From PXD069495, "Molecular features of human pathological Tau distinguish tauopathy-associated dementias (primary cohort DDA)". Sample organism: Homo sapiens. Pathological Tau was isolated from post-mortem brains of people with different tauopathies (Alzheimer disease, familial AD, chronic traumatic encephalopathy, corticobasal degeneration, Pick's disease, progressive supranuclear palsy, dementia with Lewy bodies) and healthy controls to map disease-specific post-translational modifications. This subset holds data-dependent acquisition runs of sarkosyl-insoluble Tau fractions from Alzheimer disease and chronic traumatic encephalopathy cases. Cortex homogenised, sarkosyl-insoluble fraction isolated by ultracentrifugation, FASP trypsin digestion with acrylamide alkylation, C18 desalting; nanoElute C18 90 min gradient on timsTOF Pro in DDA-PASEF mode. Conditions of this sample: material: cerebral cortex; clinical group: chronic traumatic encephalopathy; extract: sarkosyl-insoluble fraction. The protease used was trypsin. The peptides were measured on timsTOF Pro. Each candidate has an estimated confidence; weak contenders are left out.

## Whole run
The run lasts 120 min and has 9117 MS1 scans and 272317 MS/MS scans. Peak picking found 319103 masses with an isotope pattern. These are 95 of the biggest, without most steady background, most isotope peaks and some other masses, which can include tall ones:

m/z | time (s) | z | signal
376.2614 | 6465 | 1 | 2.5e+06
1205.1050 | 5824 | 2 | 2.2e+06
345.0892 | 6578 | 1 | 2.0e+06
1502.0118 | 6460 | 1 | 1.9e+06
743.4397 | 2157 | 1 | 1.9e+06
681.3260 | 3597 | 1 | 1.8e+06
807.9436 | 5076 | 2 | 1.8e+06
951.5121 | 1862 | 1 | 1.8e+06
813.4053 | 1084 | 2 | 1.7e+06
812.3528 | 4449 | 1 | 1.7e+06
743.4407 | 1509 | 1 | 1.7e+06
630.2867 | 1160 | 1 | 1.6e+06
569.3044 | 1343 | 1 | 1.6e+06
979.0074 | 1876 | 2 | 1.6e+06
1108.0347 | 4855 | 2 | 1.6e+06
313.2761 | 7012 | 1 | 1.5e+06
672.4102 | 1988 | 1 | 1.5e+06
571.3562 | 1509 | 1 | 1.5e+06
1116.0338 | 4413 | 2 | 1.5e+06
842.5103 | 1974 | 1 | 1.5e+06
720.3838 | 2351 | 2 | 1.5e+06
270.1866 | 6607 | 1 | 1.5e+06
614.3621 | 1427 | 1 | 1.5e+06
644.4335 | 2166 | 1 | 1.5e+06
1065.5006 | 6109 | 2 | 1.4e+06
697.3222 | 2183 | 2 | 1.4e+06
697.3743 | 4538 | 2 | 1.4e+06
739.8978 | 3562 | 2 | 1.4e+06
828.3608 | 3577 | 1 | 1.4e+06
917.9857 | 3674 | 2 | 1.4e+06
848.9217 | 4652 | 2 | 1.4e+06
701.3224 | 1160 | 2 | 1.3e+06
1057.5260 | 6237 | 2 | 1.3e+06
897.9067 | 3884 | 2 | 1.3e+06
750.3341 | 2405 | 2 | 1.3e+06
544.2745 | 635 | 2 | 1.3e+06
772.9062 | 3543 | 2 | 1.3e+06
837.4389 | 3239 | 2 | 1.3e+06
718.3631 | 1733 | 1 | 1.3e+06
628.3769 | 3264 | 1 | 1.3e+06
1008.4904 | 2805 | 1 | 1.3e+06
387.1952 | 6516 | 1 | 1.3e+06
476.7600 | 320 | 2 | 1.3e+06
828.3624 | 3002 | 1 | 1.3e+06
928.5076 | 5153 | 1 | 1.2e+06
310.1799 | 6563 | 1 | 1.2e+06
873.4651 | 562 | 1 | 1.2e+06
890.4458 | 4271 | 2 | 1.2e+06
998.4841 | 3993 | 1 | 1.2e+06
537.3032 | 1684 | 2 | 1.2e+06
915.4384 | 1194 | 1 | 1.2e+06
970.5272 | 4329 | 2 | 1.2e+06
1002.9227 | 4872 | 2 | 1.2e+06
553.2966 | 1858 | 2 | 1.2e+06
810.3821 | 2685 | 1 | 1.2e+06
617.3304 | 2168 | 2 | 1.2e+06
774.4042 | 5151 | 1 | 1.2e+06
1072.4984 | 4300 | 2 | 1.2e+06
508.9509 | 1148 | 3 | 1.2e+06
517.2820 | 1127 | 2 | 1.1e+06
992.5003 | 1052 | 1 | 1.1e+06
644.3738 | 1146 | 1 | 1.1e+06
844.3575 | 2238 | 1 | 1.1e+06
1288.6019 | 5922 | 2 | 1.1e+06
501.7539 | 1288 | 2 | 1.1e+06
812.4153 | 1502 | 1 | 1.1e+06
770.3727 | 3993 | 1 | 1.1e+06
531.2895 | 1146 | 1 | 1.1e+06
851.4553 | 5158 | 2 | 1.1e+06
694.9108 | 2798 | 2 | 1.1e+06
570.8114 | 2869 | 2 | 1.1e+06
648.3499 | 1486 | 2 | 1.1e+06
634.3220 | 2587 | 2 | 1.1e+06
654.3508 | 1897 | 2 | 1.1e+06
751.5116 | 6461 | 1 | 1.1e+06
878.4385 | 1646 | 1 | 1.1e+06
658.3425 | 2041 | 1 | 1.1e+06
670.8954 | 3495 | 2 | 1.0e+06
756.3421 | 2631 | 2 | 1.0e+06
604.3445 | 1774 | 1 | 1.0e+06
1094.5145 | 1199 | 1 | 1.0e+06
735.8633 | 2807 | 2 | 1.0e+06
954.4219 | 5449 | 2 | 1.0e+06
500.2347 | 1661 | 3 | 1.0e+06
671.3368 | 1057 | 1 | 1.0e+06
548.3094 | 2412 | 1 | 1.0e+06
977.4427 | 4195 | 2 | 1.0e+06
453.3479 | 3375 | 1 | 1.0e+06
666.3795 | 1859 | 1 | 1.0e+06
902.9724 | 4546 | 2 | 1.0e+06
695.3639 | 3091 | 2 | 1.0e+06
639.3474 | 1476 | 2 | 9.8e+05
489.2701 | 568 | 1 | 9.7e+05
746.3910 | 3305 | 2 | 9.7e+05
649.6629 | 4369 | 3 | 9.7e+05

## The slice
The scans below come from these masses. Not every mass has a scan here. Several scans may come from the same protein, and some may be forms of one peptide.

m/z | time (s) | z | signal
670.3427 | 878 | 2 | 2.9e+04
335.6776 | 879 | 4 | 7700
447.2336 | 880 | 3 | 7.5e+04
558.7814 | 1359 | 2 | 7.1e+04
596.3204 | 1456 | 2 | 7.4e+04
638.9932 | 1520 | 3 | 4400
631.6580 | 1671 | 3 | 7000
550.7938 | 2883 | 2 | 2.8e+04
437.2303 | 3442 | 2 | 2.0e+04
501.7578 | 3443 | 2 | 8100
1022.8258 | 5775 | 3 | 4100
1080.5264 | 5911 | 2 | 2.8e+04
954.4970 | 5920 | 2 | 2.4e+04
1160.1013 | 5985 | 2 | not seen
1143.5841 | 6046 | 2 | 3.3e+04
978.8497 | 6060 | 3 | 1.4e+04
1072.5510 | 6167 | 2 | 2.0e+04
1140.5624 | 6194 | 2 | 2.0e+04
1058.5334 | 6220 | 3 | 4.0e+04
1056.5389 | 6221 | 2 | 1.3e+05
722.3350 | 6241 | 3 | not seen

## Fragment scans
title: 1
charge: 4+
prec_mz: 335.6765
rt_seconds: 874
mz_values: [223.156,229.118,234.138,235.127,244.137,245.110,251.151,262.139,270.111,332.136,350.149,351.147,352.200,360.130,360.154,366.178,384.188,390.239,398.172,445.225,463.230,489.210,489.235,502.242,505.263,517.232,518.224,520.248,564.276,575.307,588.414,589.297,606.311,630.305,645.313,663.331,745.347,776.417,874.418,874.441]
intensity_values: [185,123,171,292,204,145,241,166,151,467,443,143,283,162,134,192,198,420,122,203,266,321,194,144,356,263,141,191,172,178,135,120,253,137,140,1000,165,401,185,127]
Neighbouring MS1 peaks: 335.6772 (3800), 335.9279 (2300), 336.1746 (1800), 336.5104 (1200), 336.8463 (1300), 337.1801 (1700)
Peak labels:
- 262.14: y_2 +DK
- 390.24: y_3 +K
- 505.26: y_4 +D
- 606.31: y_5 +T
- 663.33: y_6 +G
- 776.42: y_7 +L
- 352.20: b_3 +TLH
- 564.28: b_5 +PD
- 245.11: y_2-17
- 645.31: y_6-18
- 874.42: y_8-17
- 350.15: internal HPD
- 463.23: internal LHPD
Candidate: TLHPDLGTDKDK
Estimated confidence: near certain, 99%
Close rivals: -

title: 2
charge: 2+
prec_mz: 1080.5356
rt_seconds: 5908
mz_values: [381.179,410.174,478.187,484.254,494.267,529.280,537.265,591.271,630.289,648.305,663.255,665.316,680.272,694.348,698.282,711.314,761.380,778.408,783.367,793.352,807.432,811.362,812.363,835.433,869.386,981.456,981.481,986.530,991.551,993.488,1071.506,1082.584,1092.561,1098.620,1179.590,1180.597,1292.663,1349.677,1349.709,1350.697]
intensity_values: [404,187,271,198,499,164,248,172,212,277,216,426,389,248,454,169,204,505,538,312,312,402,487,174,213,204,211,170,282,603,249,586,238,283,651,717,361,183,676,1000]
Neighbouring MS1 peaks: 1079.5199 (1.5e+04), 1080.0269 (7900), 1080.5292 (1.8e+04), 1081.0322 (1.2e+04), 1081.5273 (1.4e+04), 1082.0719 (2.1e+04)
Peak labels:
- 494.27: y_4
- 694.35: y_6 +AE
- 807.43: y_7 +L
- 993.49: y_9 +AD
- 1092.56: y_10 +V
- 1179.59: y_11 +S
- 1292.66: y_12 +L
- 1349.71: y_13 +G
- 698.28: b_6
- 811.36: b_7 +I
- 981.46: b_9 +GL
- 680.27: b_6-18
- 793.35: b_7-18
- 783.37: a_7
- 1071.51: prec-18^2
- 1180.60: y_11 isotope
Candidate: GYTSW(diox)AIGLSVADLAESIM(ox)K
Estimated confidence: long shot, 35%
Close rivals: -

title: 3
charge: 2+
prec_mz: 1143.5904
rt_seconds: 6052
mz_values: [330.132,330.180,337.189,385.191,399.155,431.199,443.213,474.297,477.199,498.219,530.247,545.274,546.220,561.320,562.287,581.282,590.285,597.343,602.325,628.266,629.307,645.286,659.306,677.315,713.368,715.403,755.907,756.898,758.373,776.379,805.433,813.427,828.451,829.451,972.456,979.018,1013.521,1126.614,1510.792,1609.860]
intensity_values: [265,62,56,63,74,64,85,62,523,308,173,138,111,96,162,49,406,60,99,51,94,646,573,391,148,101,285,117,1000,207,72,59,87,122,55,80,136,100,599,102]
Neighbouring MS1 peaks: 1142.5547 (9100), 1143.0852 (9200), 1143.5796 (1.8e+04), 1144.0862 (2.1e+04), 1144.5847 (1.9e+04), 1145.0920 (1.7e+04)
Peak labels:
- 474.30: y_4
- 561.32: y_5 +S
- 828.45: y_8 +N(-nh3)GI
- 1013.52: y_10 +GQ
- 1126.61: y_11 +L
- 1510.79: y_14 +PC(pam)I
- 755.91: y_14^2
- 1609.86: y_15 +V
- 805.43: y_15^2
- 979.02: y_18^2 +FLS
- 330.13: b_3 +DDV
- 477.20: b_4 +F
- 590.29: b_5 +L
- 677.32: b_6 +S
- 776.38: b_7 +V
- 659.31: b_6-18
- 758.37: b_7-18
- 562.29: a_5
- 385.19: internal PC(pam)I
Candidate: DDVFLSVPC(pam)ILGQN(-nh3)GISDLVK
Estimated confidence: toss-up, 55%
Close rivals: DDVFLSVPC(pam)ILGQ(-nh3)NGISDLVK [long shot, 15%]
The peaks do not settle the modification site.

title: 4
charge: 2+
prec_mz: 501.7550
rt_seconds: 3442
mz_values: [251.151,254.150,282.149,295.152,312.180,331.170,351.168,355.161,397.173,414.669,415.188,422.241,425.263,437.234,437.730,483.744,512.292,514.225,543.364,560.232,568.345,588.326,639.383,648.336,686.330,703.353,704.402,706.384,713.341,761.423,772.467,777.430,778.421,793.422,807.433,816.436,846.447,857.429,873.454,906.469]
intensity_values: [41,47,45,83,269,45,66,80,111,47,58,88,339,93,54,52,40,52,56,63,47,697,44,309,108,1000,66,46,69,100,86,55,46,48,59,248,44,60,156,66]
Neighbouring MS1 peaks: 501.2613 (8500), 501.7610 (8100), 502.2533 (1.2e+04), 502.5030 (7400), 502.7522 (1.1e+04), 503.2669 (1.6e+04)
Peak labels:
- 312.18: y_2 +HR
- 425.26: y_3 +L
- 588.33: y_4 +Y
- 703.35: y_5 +D
- 816.44: y_6 +L
- 873.45: y_7 +G
- 437.23: y_7^2
- 415.19: b_4
- 295.15: y_2-17
- 686.33: y_5-17
- 282.15: b_3-18
- 397.17: b_4-18
- 560.23: b_5-18
- 251.15: internal LH
Candidate: EGLDYLHR
Estimated confidence: near certain, 99%
Close rivals: -

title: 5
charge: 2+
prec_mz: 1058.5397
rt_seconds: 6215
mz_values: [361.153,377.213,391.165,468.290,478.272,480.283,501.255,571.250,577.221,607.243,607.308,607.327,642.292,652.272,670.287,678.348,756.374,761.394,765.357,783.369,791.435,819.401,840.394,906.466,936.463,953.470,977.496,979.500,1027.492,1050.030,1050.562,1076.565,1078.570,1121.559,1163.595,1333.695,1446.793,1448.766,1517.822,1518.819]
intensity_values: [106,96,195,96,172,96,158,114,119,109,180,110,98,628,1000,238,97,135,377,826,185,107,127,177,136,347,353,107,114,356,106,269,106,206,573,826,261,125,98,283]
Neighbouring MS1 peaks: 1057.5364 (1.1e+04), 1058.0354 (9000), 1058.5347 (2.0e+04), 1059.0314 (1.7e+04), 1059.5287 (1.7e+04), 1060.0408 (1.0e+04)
Peak labels:
- 478.27: y_4
- 607.31: y_5 +E
- 678.35: y_6 +A
- 791.44: y_7 +L
- 906.47: y_8 +D
- 977.50: y_9 +A
- 1076.57: y_10 +V
- 1163.60: y_11 +S
- 1333.70: y_13 +GL
- 1446.79: y_14 +I
- 1517.82: y_15 +A
- 670.29: b_6
- 783.37: b_7 +I
- 840.39: b_8 +G
- 953.47: b_9 +L
- 391.17: b_4-18
- 652.27: b_6-18
- 765.36: b_7-18
- 1121.56: b_11-18
- 642.29: a_6
- 1050.03: prec-17^2
Candidate: GYTSW(kyn)AIGLSVADLAESIMK
Estimated confidence: very likely, 85%
Close rivals: -

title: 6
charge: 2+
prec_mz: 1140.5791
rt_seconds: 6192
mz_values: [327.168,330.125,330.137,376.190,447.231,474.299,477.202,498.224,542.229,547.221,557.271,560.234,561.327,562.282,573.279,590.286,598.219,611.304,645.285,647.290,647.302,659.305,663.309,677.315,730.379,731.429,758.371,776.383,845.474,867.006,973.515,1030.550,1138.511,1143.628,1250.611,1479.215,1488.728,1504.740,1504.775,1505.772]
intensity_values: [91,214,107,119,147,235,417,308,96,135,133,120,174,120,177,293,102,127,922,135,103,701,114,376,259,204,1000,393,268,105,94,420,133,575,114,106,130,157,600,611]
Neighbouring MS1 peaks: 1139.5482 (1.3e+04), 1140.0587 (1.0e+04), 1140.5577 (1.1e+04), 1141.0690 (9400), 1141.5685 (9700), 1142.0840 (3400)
Peak labels:
- 474.30: y_4
- 561.33: y_5 +S
- 731.43: y_7 +GI
- 845.47: y_8 +N
- 973.52: y_9 +Q
- 1030.55: y_10 +G
- 1143.63: y_11 +L
- 1504.78: y_14 +PC(triox)I
- 330.13: b_3 +DDV
- 477.20: b_4 +F
- 590.29: b_5 +L
- 677.32: b_6 +S
- 776.38: b_7 +V
- 1250.61: b_11
- 659.31: b_6-18
- 758.37: b_7-18
- 1505.77: y_14 isotope
Candidate: DDVFLSVPC(triox)ILGQNGISDLVK
Estimated confidence: very likely, 85%
Close rivals: -

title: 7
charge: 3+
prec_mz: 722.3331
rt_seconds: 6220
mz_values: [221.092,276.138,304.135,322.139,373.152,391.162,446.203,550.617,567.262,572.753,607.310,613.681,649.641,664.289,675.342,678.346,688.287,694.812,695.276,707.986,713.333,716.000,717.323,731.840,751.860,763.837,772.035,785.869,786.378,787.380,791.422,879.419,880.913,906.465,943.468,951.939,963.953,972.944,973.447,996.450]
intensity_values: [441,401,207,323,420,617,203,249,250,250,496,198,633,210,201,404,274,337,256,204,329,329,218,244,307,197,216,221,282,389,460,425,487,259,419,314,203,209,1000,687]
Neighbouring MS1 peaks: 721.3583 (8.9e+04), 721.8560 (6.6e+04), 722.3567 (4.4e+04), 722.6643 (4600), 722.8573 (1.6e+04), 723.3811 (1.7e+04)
Peak labels:
- 607.31: y_5
- 678.35: y_6 +A
- 791.42: y_7 +L
- 785.87: y_15^2
- 972.94: y_18^2 +TSW
- 221.09: b_2 +GY
- 322.14: b_3 +T
- 963.95: y_18-18^2
- 391.16: b_4-18
- 446.20: internal TSWA
Candidate: GYTSWAIGLSVADLAESIMK, carrying an iron(III) ion in place of three protons (+52.911 Da) at an undetermined site
Estimated confidence: toss-up, 40%
Close rivals: -

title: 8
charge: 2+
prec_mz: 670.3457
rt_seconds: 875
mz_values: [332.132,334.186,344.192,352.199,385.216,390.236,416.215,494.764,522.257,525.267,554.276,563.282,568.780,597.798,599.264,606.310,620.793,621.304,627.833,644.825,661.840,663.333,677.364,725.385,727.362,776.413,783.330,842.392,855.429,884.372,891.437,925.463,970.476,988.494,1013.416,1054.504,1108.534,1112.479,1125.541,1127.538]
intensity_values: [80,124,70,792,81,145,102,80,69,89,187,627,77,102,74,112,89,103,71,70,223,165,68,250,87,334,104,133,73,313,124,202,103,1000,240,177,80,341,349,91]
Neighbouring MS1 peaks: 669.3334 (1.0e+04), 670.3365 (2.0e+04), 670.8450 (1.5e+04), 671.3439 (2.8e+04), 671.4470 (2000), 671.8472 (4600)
The same neutral mass as scan 1, at another charge and at about the same time. Shared peaks include scan 1's b_3, y_3, y_5, y_6 and y_7.
Peak labels:
- 390.24: y_3 +KDK
- 606.31: y_5 +TD
- 663.33: y_6 +G
- 776.41: y_7 +L
- 891.44: y_8 +D
- 988.49: y_9 +P
- 563.28: y_10^2 +H
- 352.20: b_3 +TLH
- 677.36: b_6 +PDL
- 1108.53: y_10-17
- 554.28: y_10-18^2
- 334.19: b_3-18
- 661.84: prec-17^2
- 599.26: internal PDLGTD
Candidate: TLHPDLGTDKDK
Estimated confidence: near certain, 99%
Close rivals: -
Another precursor seems to contribute: SKAEAESLYQSK, 2+, precursor 670.84. Ions: b_4 416.22, y_4 525.27, y_6 725.39, y_8 925.46, y_9 1054.50, y_10 1125.54

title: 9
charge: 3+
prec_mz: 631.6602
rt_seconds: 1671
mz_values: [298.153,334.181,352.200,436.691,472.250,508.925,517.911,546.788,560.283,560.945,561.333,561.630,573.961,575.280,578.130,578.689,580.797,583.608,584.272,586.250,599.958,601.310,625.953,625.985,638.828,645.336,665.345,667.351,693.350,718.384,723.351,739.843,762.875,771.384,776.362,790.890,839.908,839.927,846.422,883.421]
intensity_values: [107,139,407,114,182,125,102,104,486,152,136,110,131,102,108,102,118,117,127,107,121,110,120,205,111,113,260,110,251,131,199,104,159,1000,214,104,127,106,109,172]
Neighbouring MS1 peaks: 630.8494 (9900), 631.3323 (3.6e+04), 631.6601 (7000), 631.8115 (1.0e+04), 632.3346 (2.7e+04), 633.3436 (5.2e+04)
Peak labels:
- 718.38: y_5
- 472.25: y_7^2 +KD(-h2o)
- 665.35: y_11^2
- 771.38: y_13^2 +PD
- 839.91: y_14^2 +H
- 352.20: b_3 +TLH
- 762.88: y_13-17^2
- 334.18: b_3-18
- 625.99: prec-17^3
Candidate: TLHPDLGTDKD(-h2o)KEQWK
Estimated confidence: long shot, 15%
Close rivals: TLHPDLGT(-h2o)DKDKEQWK [long shot, 10%]; TLHPDLGTD(-h2o)KDKEQWK [long shot, 5%]
The peaks do not settle the modification site.

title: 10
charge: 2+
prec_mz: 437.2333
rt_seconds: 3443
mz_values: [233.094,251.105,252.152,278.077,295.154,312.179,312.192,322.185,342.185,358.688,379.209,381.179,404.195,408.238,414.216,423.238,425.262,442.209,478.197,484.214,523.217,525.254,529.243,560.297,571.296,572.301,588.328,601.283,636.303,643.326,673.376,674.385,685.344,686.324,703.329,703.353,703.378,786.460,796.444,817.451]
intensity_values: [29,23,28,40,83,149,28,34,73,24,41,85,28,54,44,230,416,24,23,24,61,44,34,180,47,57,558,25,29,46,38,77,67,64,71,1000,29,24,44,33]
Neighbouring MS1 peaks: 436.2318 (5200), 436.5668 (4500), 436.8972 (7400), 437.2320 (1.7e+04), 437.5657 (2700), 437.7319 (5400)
Against scan 4, this peptide measures about 129.04 Da lighter. The two peak together, so the shorter may have broken off the longer in the ion source. Recurring here: scan 4's y_2, y_3, y_4 and y_5.
Peak labels:
- 312.18: y_2 +HR
- 425.26: y_3 +L
- 588.33: y_4 +Y
- 703.35: y_5 +D
- 295.15: y_2-17
- 408.24: y_3-17
- 571.30: y_4-17
- 685.34: y_5-18
- 686.32: y_5-17
- 414.22: internal YLH
- 529.24: internal DYLH
Candidate: GLDYLHR
Estimated confidence: near certain, 99%
Close rivals: -

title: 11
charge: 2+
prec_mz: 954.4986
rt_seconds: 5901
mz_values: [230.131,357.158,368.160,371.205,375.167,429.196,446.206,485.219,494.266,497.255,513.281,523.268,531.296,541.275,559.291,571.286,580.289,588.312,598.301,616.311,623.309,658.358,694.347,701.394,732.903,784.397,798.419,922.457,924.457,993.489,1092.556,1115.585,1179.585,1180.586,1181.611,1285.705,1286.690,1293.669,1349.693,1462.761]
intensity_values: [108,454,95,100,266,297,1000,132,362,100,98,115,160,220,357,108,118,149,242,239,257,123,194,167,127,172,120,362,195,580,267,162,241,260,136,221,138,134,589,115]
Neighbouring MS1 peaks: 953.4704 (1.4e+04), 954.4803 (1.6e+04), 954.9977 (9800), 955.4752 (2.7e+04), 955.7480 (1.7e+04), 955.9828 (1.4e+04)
Peak labels:
- 494.27: y_4
- 623.31: y_5 +E
- 694.35: y_6 +A
- 922.46: y_8 +DL
- 993.49: y_9 +A
- 497.26: y_9^2
- 1092.56: y_10 +V
- 1179.59: y_11 +S
- 1349.69: y_13 +GL
- 1462.76: y_14 +I
- 375.17: b_3 +TSW
- 446.21: b_4 +A
- 559.29: b_5 +I
- 616.31: b_6 +G
- 1285.71: y_13-64
- 357.16: b_3-18
- 541.28: b_5-18
- 598.30: b_6-18
- 798.42: b_8-18
- 531.30: a_5
- 588.31: a_6
- 429.20: internal DLAE
- 1180.59: y_11 isotope
Candidate: TSWAIGLSVADLAESIM(ox)K
Estimated confidence: near certain, 99%
Close rivals: -

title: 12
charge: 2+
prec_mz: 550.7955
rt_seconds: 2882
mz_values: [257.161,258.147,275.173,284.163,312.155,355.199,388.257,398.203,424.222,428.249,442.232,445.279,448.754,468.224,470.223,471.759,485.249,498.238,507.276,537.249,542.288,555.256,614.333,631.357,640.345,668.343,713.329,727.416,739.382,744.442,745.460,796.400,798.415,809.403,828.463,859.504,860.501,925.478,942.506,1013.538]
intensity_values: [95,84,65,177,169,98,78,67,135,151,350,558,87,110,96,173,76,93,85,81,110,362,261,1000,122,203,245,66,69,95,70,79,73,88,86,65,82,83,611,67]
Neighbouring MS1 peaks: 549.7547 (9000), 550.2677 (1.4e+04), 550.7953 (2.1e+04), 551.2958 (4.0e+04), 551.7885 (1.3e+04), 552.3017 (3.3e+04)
Peak labels:
- 275.17: y_2 +QK
- 388.26: y_3 +I
- 445.28: y_4 +G
- 631.36: y_5 +W
- 744.44: y_6 +L
- 942.51: y_8 +D(-h2o)T
- 471.76: y_8^2
- 1013.54: y_9 +A
- 507.28: y_9^2
- 470.22: b_5
- 713.33: b_7 +WG
- 257.16: y_2-18
- 258.15: y_2-17
- 428.25: y_4-17
- 614.33: y_5-17
- 727.42: y_6-17
- 828.46: y_7-17
- 925.48: y_8-17
- 442.23: a_5
- 312.16: internal D(-h2o)TL
- 485.25: internal WGIQ
- 498.24: internal D(-h2o)TLW
Candidate: SAD(-h2o)TLWGIQK
Estimated confidence: toss-up, 50%
Close rivals: SADT(-h2o)LWGIQK [toss-up, 40%]
The peaks do not settle the modification site.

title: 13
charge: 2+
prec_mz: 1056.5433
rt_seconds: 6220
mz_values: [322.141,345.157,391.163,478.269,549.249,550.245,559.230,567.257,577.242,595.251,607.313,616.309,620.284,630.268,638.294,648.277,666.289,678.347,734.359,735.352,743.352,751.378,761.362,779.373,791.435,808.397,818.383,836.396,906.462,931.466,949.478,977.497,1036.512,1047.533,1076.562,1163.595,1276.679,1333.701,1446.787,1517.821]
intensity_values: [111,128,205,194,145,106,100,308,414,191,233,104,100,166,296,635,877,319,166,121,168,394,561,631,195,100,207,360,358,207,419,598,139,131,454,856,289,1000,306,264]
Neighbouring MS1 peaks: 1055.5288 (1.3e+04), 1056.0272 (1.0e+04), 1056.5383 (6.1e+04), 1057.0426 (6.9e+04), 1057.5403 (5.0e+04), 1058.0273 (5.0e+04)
Against scan 5, the neutral mass is about 3.99 Da lighter. The peaks in common include that scan's y_7, y_8, y_9, y_10, y_11, y_13, y_14 and y_15. Shifted by that mass: that scan's b_6 to 666.29, b_7 to 779.37, b_8 to 836.40, b_9 to 949.48.
Peak labels:
- 478.27: y_4
- 607.31: y_5 +E
- 678.35: y_6 +A
- 791.44: y_7 +L
- 906.46: y_8 +D
- 977.50: y_9 +A
- 1076.56: y_10 +V
- 1163.60: y_11 +S
- 1276.68: y_12 +L
- 1333.70: y_13 +G
- 1446.79: y_14 +I
- 1517.82: y_15 +A
- 322.14: b_3 +GYT
- 595.25: b_5 +SW
- 666.29: b_6 +A
- 779.37: b_7 +I
- 836.40: b_8 +G
- 949.48: b_9 +L
- 1036.51: b_10 +S
- 391.16: b_4-18
- 577.24: b_5-18
- 648.28: b_6-18
- 761.36: b_7-18
- 818.38: b_8-18
- 931.47: b_9-18
- 567.26: a_5
- 638.29: a_6
- 751.38: a_7
- 808.40: a_8
- 1047.53: prec-18^2
- 345.16: internal SWA
Candidate: GYTSWAIGLSVADLAESIMK
Estimated confidence: near certain, 99%
Close rivals: -

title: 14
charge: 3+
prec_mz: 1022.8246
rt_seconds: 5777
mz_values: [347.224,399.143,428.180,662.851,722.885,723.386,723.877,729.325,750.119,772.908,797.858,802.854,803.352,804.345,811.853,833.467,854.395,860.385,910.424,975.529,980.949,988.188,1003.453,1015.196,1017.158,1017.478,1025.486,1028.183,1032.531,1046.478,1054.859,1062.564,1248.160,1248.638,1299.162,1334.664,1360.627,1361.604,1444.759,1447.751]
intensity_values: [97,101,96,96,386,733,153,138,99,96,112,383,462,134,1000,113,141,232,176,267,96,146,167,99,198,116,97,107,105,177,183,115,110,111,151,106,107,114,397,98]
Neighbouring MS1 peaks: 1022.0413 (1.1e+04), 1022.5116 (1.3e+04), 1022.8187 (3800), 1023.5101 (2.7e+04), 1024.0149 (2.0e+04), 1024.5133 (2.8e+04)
Peak labels:
- 347.22: y_3 +SLK
- 975.53: y_10
- 1062.56: y_11 +S
- 1248.64: y_12 +W
- 1444.76: y_14 +PV
- 722.89: y_14^2
- 1334.66: y_26^2
- 399.14: b_3 +SC(pam)H
- 854.40: b_7
- 811.85: b_15^2
- 860.39: b_16^2 +P
- 1046.48: b_19^2 +VWS
- 1360.63: b_26^2
- 802.85: b_15-18^2
- 1017.16: prec-17^3
- 803.35: b_15-18^2 isotope
Candidate: SC(pam)HGWVLGEHGDSSVPVWSGMNVAGVSLK
Estimated confidence: very likely, 90%
Close rivals: -

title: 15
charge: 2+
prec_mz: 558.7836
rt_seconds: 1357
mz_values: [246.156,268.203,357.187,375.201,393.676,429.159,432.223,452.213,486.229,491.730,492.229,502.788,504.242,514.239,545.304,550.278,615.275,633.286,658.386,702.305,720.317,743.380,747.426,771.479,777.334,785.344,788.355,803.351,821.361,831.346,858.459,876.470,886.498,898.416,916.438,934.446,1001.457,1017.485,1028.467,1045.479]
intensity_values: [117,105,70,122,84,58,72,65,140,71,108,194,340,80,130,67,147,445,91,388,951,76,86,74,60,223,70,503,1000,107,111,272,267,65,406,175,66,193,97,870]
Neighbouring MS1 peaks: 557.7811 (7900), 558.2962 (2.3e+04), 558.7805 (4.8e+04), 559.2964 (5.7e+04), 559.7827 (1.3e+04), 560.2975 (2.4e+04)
Peak labels:
- 246.16: y_2 +AR
- 375.20: y_3 +E
- 504.24: y_4 +E
- 633.29: y_5 +E
- 720.32: y_6 +S
- 803.35: y_7 +T(-h2o)
- 916.44: y_8 +L
- 1017.49: y_9 +T
- 357.19: y_3-18
- 486.23: y_4-18
- 615.28: y_5-18
- 702.31: y_6-18
- 785.34: y_7-18
- 429.16: internal T(-h2o)SEE
Candidate: VTLT(-h2o)SEEEAR
Estimated confidence: toss-up, 50%
Close rivals: VTLTS(-h2o)EEEAR [long shot, 25%]; VT(-h2o)LTSEEEAR [long shot, 10%]
The peaks do not settle the modification site.

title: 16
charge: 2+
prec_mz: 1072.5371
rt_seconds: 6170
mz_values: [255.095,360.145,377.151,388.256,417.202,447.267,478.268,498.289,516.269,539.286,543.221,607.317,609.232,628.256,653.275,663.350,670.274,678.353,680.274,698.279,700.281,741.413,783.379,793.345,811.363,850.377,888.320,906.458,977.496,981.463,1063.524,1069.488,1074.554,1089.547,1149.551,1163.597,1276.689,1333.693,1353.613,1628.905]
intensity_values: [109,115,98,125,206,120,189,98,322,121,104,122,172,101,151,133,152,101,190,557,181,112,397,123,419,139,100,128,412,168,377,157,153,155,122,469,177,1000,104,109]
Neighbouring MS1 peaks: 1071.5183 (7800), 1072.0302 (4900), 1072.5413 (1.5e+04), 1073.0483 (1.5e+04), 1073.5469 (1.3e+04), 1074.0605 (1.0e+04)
Compared with scan 13, this peptide measures about 31.99 Da heavier. The peaks in common include scan 13's y_4, y_5, y_6, y_8, y_9, y_11, y_12 and y_13. Shifted by that mass: scan 13's b_6 to 698.28, b_7 to 811.36, b_9 to 981.46.
Peak labels:
- 478.27: y_4
- 607.32: y_5 +E
- 678.35: y_6 +A
- 906.46: y_8 +DL
- 977.50: y_9 +A
- 1163.60: y_11 +SV
- 1276.69: y_12 +L
- 1333.69: y_13 +G
- 698.28: b_6
- 811.36: b_7 +I
- 981.46: b_9 +GL
- 1353.61: b_13
- 609.23: b_5-18
- 680.27: b_6-18
- 793.35: b_7-18
- 850.38: b_8-18
- 1149.55: b_11-18
- 1063.52: prec-18^2
Candidate: GYTSW(diox)AIGLSVADLAESIMK
Estimated confidence: very likely, 85%
Close rivals: -

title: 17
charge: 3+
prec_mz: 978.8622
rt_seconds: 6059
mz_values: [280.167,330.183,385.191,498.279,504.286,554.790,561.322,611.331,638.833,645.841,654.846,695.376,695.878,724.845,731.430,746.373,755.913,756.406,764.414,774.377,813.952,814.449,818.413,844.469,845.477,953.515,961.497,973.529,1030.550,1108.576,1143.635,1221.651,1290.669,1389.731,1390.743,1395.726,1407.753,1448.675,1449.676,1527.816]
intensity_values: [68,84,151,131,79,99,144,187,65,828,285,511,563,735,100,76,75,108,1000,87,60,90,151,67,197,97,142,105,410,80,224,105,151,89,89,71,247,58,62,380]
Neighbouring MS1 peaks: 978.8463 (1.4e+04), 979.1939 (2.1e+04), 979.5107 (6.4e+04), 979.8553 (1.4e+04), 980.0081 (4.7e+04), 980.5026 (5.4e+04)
Compared with scan 6, this peptide measures about 654.42 Da heavier. The peaks in common include that scan's y_5, y_7, y_8, y_9, y_10 and y_11.
Peak labels:
- 561.32: y_5
- 731.43: y_7 +GI
- 845.48: y_8 +N
- 973.53: y_9 +Q
- 1030.55: y_10 +G
- 1143.64: y_11 +L
- 1527.82: y_14 +PC(pam)I
- 764.41: y_14^2
- 813.95: y_15^2 +V
- 504.29: b_5
- 961.50: b_9
- 1108.58: b_10 +F
- 554.79: b_10^2
- 1221.65: b_11 +L
- 611.33: b_11^2
- 654.85: b_12^2 +S
- 1407.75: b_13 +V
- 755.91: y_14-17^2
- 1290.67: b_12-18
- 645.84: b_12-18^2
- 1389.73: b_13-18
- 1390.74: b_13-17
- 695.38: b_13-18^2
- 695.88: b_13-17^2
- 385.19: internal PC(pam)I
- 814.45: y_15^2 isotope
Candidate: GLYGIKDDVFLSVPC(pam)ILGQNGISDLVK
Estimated confidence: very likely, 90%
Close rivals: -

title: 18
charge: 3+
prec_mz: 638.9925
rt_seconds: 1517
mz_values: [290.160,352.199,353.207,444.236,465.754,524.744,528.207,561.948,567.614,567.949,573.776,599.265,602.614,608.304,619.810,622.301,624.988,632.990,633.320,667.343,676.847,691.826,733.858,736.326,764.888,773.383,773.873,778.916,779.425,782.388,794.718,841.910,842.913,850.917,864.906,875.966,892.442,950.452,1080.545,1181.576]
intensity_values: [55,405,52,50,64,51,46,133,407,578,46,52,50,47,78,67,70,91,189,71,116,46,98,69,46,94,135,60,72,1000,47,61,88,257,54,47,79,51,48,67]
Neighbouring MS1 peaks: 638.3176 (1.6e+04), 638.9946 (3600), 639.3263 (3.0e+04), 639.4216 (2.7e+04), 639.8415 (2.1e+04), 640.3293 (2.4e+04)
Peak labels:
- 1080.55: y_8
- 1181.58: y_9 +T
- 619.81: y_10^2 +G
- 733.86: y_12^2 +DL
- 782.39: y_13^2 +P
- 850.92: y_14^2 +H
- 567.61: y_14^3
- 352.20: b_3 +TLH
- 950.45: b_9
- 667.34: y_11-18^2
- 773.38: y_13-18^2
- 773.87: y_13-17^2
- 841.91: y_14-18^2
- 632.99: prec-18^3
- 633.32: prec-17^3
- 599.27: internal PDLGTD
- 567.95: y_14^3 isotope
Candidate: TLHPDLGTDKDKEQW(kyn)K
Estimated confidence: long shot, 35%
Close rivals: -

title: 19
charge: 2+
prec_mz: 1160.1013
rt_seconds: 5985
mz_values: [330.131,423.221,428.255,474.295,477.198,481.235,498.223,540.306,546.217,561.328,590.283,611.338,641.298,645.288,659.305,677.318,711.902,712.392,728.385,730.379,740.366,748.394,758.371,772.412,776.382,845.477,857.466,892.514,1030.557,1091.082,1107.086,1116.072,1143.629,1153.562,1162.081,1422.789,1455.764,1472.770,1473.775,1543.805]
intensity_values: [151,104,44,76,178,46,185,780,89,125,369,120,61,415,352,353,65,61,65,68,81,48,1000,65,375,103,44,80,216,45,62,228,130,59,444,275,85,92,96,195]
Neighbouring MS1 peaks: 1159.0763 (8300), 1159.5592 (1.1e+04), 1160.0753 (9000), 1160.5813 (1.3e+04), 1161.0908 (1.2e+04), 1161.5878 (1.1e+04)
Against scan 6, this peptide measures about 39.04 Da heavier. Shared peaks include that scan's b_5, b_6, b_7, y_4, y_5, y_8, y_10 and y_11. Moved by the same mass: scan 6's y_14 to 1543.81.
Peak labels:
- 474.30: y_4
- 561.33: y_5 +S
- 845.48: y_8 +NGI
- 1030.56: y_10 +GQ
- 1143.63: y_11 +L
- 1543.81: y_14 +P(ox)C(pam)I
- 772.41: y_14^2
- 330.13: b_3 +DDV
- 477.20: b_4 +F
- 590.28: b_5 +L
- 677.32: b_6 +S
- 776.38: b_7 +V
- 659.31: b_6-18
- 758.37: b_7-18
- 748.39: a_7
Candidate: DDVFLSVP(ox)C(pam)ILGQNGISDLVK
Estimated confidence: likely, 75%
Close rivals: -

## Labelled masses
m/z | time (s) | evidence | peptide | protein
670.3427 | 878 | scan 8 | TLHPDLGTDKDK | LDHA
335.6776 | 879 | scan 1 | TLHPDLGTDKDK | LDHA
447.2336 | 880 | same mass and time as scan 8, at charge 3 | TLHPDLGTDKDK | LDHA
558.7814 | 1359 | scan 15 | VTLT(-h2o)SEEEAR (site uncertain) | LDHA
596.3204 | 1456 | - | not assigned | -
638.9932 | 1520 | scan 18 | TLHPDLGTDKDKEQW(kyn)K (only a guess) | LDHA, if the peptide is right
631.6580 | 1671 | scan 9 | TLHPDLGTDKD(-h2o)KEQWK (only a guess) | LDHA, if the peptide is right
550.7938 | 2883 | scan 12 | SAD(-h2o)TLWGIQK (site uncertain) | LDHA
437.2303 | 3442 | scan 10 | GLDYLHR | STK39
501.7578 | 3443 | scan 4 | EGLDYLHR | STK39
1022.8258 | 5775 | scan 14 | SC(pam)HGWVLGEHGDSSVPVWSGMNVAGVSLK | LDHA
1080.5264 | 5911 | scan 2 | GYTSW(diox)AIGLSVADLAESIM(ox)K (only a guess) | LDHA, if the peptide is right
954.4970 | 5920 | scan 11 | TSWAIGLSVADLAESIM(ox)K | LDHA
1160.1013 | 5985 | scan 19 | DDVFLSVP(ox)C(pam)ILGQNGISDLVK (uncertain) | LDHA, if the peptide is right
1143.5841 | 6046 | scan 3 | DDVFLSVPC(pam)ILGQN(-nh3)GISDLVK (uncertain) | LDHA, if the peptide is right
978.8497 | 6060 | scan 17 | GLYGIKDDVFLSVPC(pam)ILGQNGISDLVK | LDHA
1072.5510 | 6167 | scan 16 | GYTSW(diox)AIGLSVADLAESIMK | LDHA
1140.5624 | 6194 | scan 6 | DDVFLSVPC(triox)ILGQNGISDLVK | LDHA
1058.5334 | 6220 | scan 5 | GYTSW(kyn)AIGLSVADLAESIMK | LDHA
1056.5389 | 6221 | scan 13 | GYTSWAIGLSVADLAESIMK | LDHA
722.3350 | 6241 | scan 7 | GYTSWAIGLSVADLAESIMK, carrying an iron(III) ion in place of three protons (+52.911 Da) at an undetermined site (only a guess) | LDHA, if the peptide is right

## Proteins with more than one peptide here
- Scans 1, 5, 6, 8, 11, 12, 13, 14, 15, 16 and 17: 8 peptides of L-lactate dehydrogenase A chain (LDHA, P00338). These scans cover residues 184-224, 246-265, 279-315 and 319-328 of its 332 residues. Scans 2, 3, 7, 9, 18 and 19 may belong here too.
- Scans 4 and 10: 2 peptides of STE20/SPS1-related proline-alanine-rich protein kinase (STK39, Q9UEW8). These scans cover residues 178-185 of its 545 residues.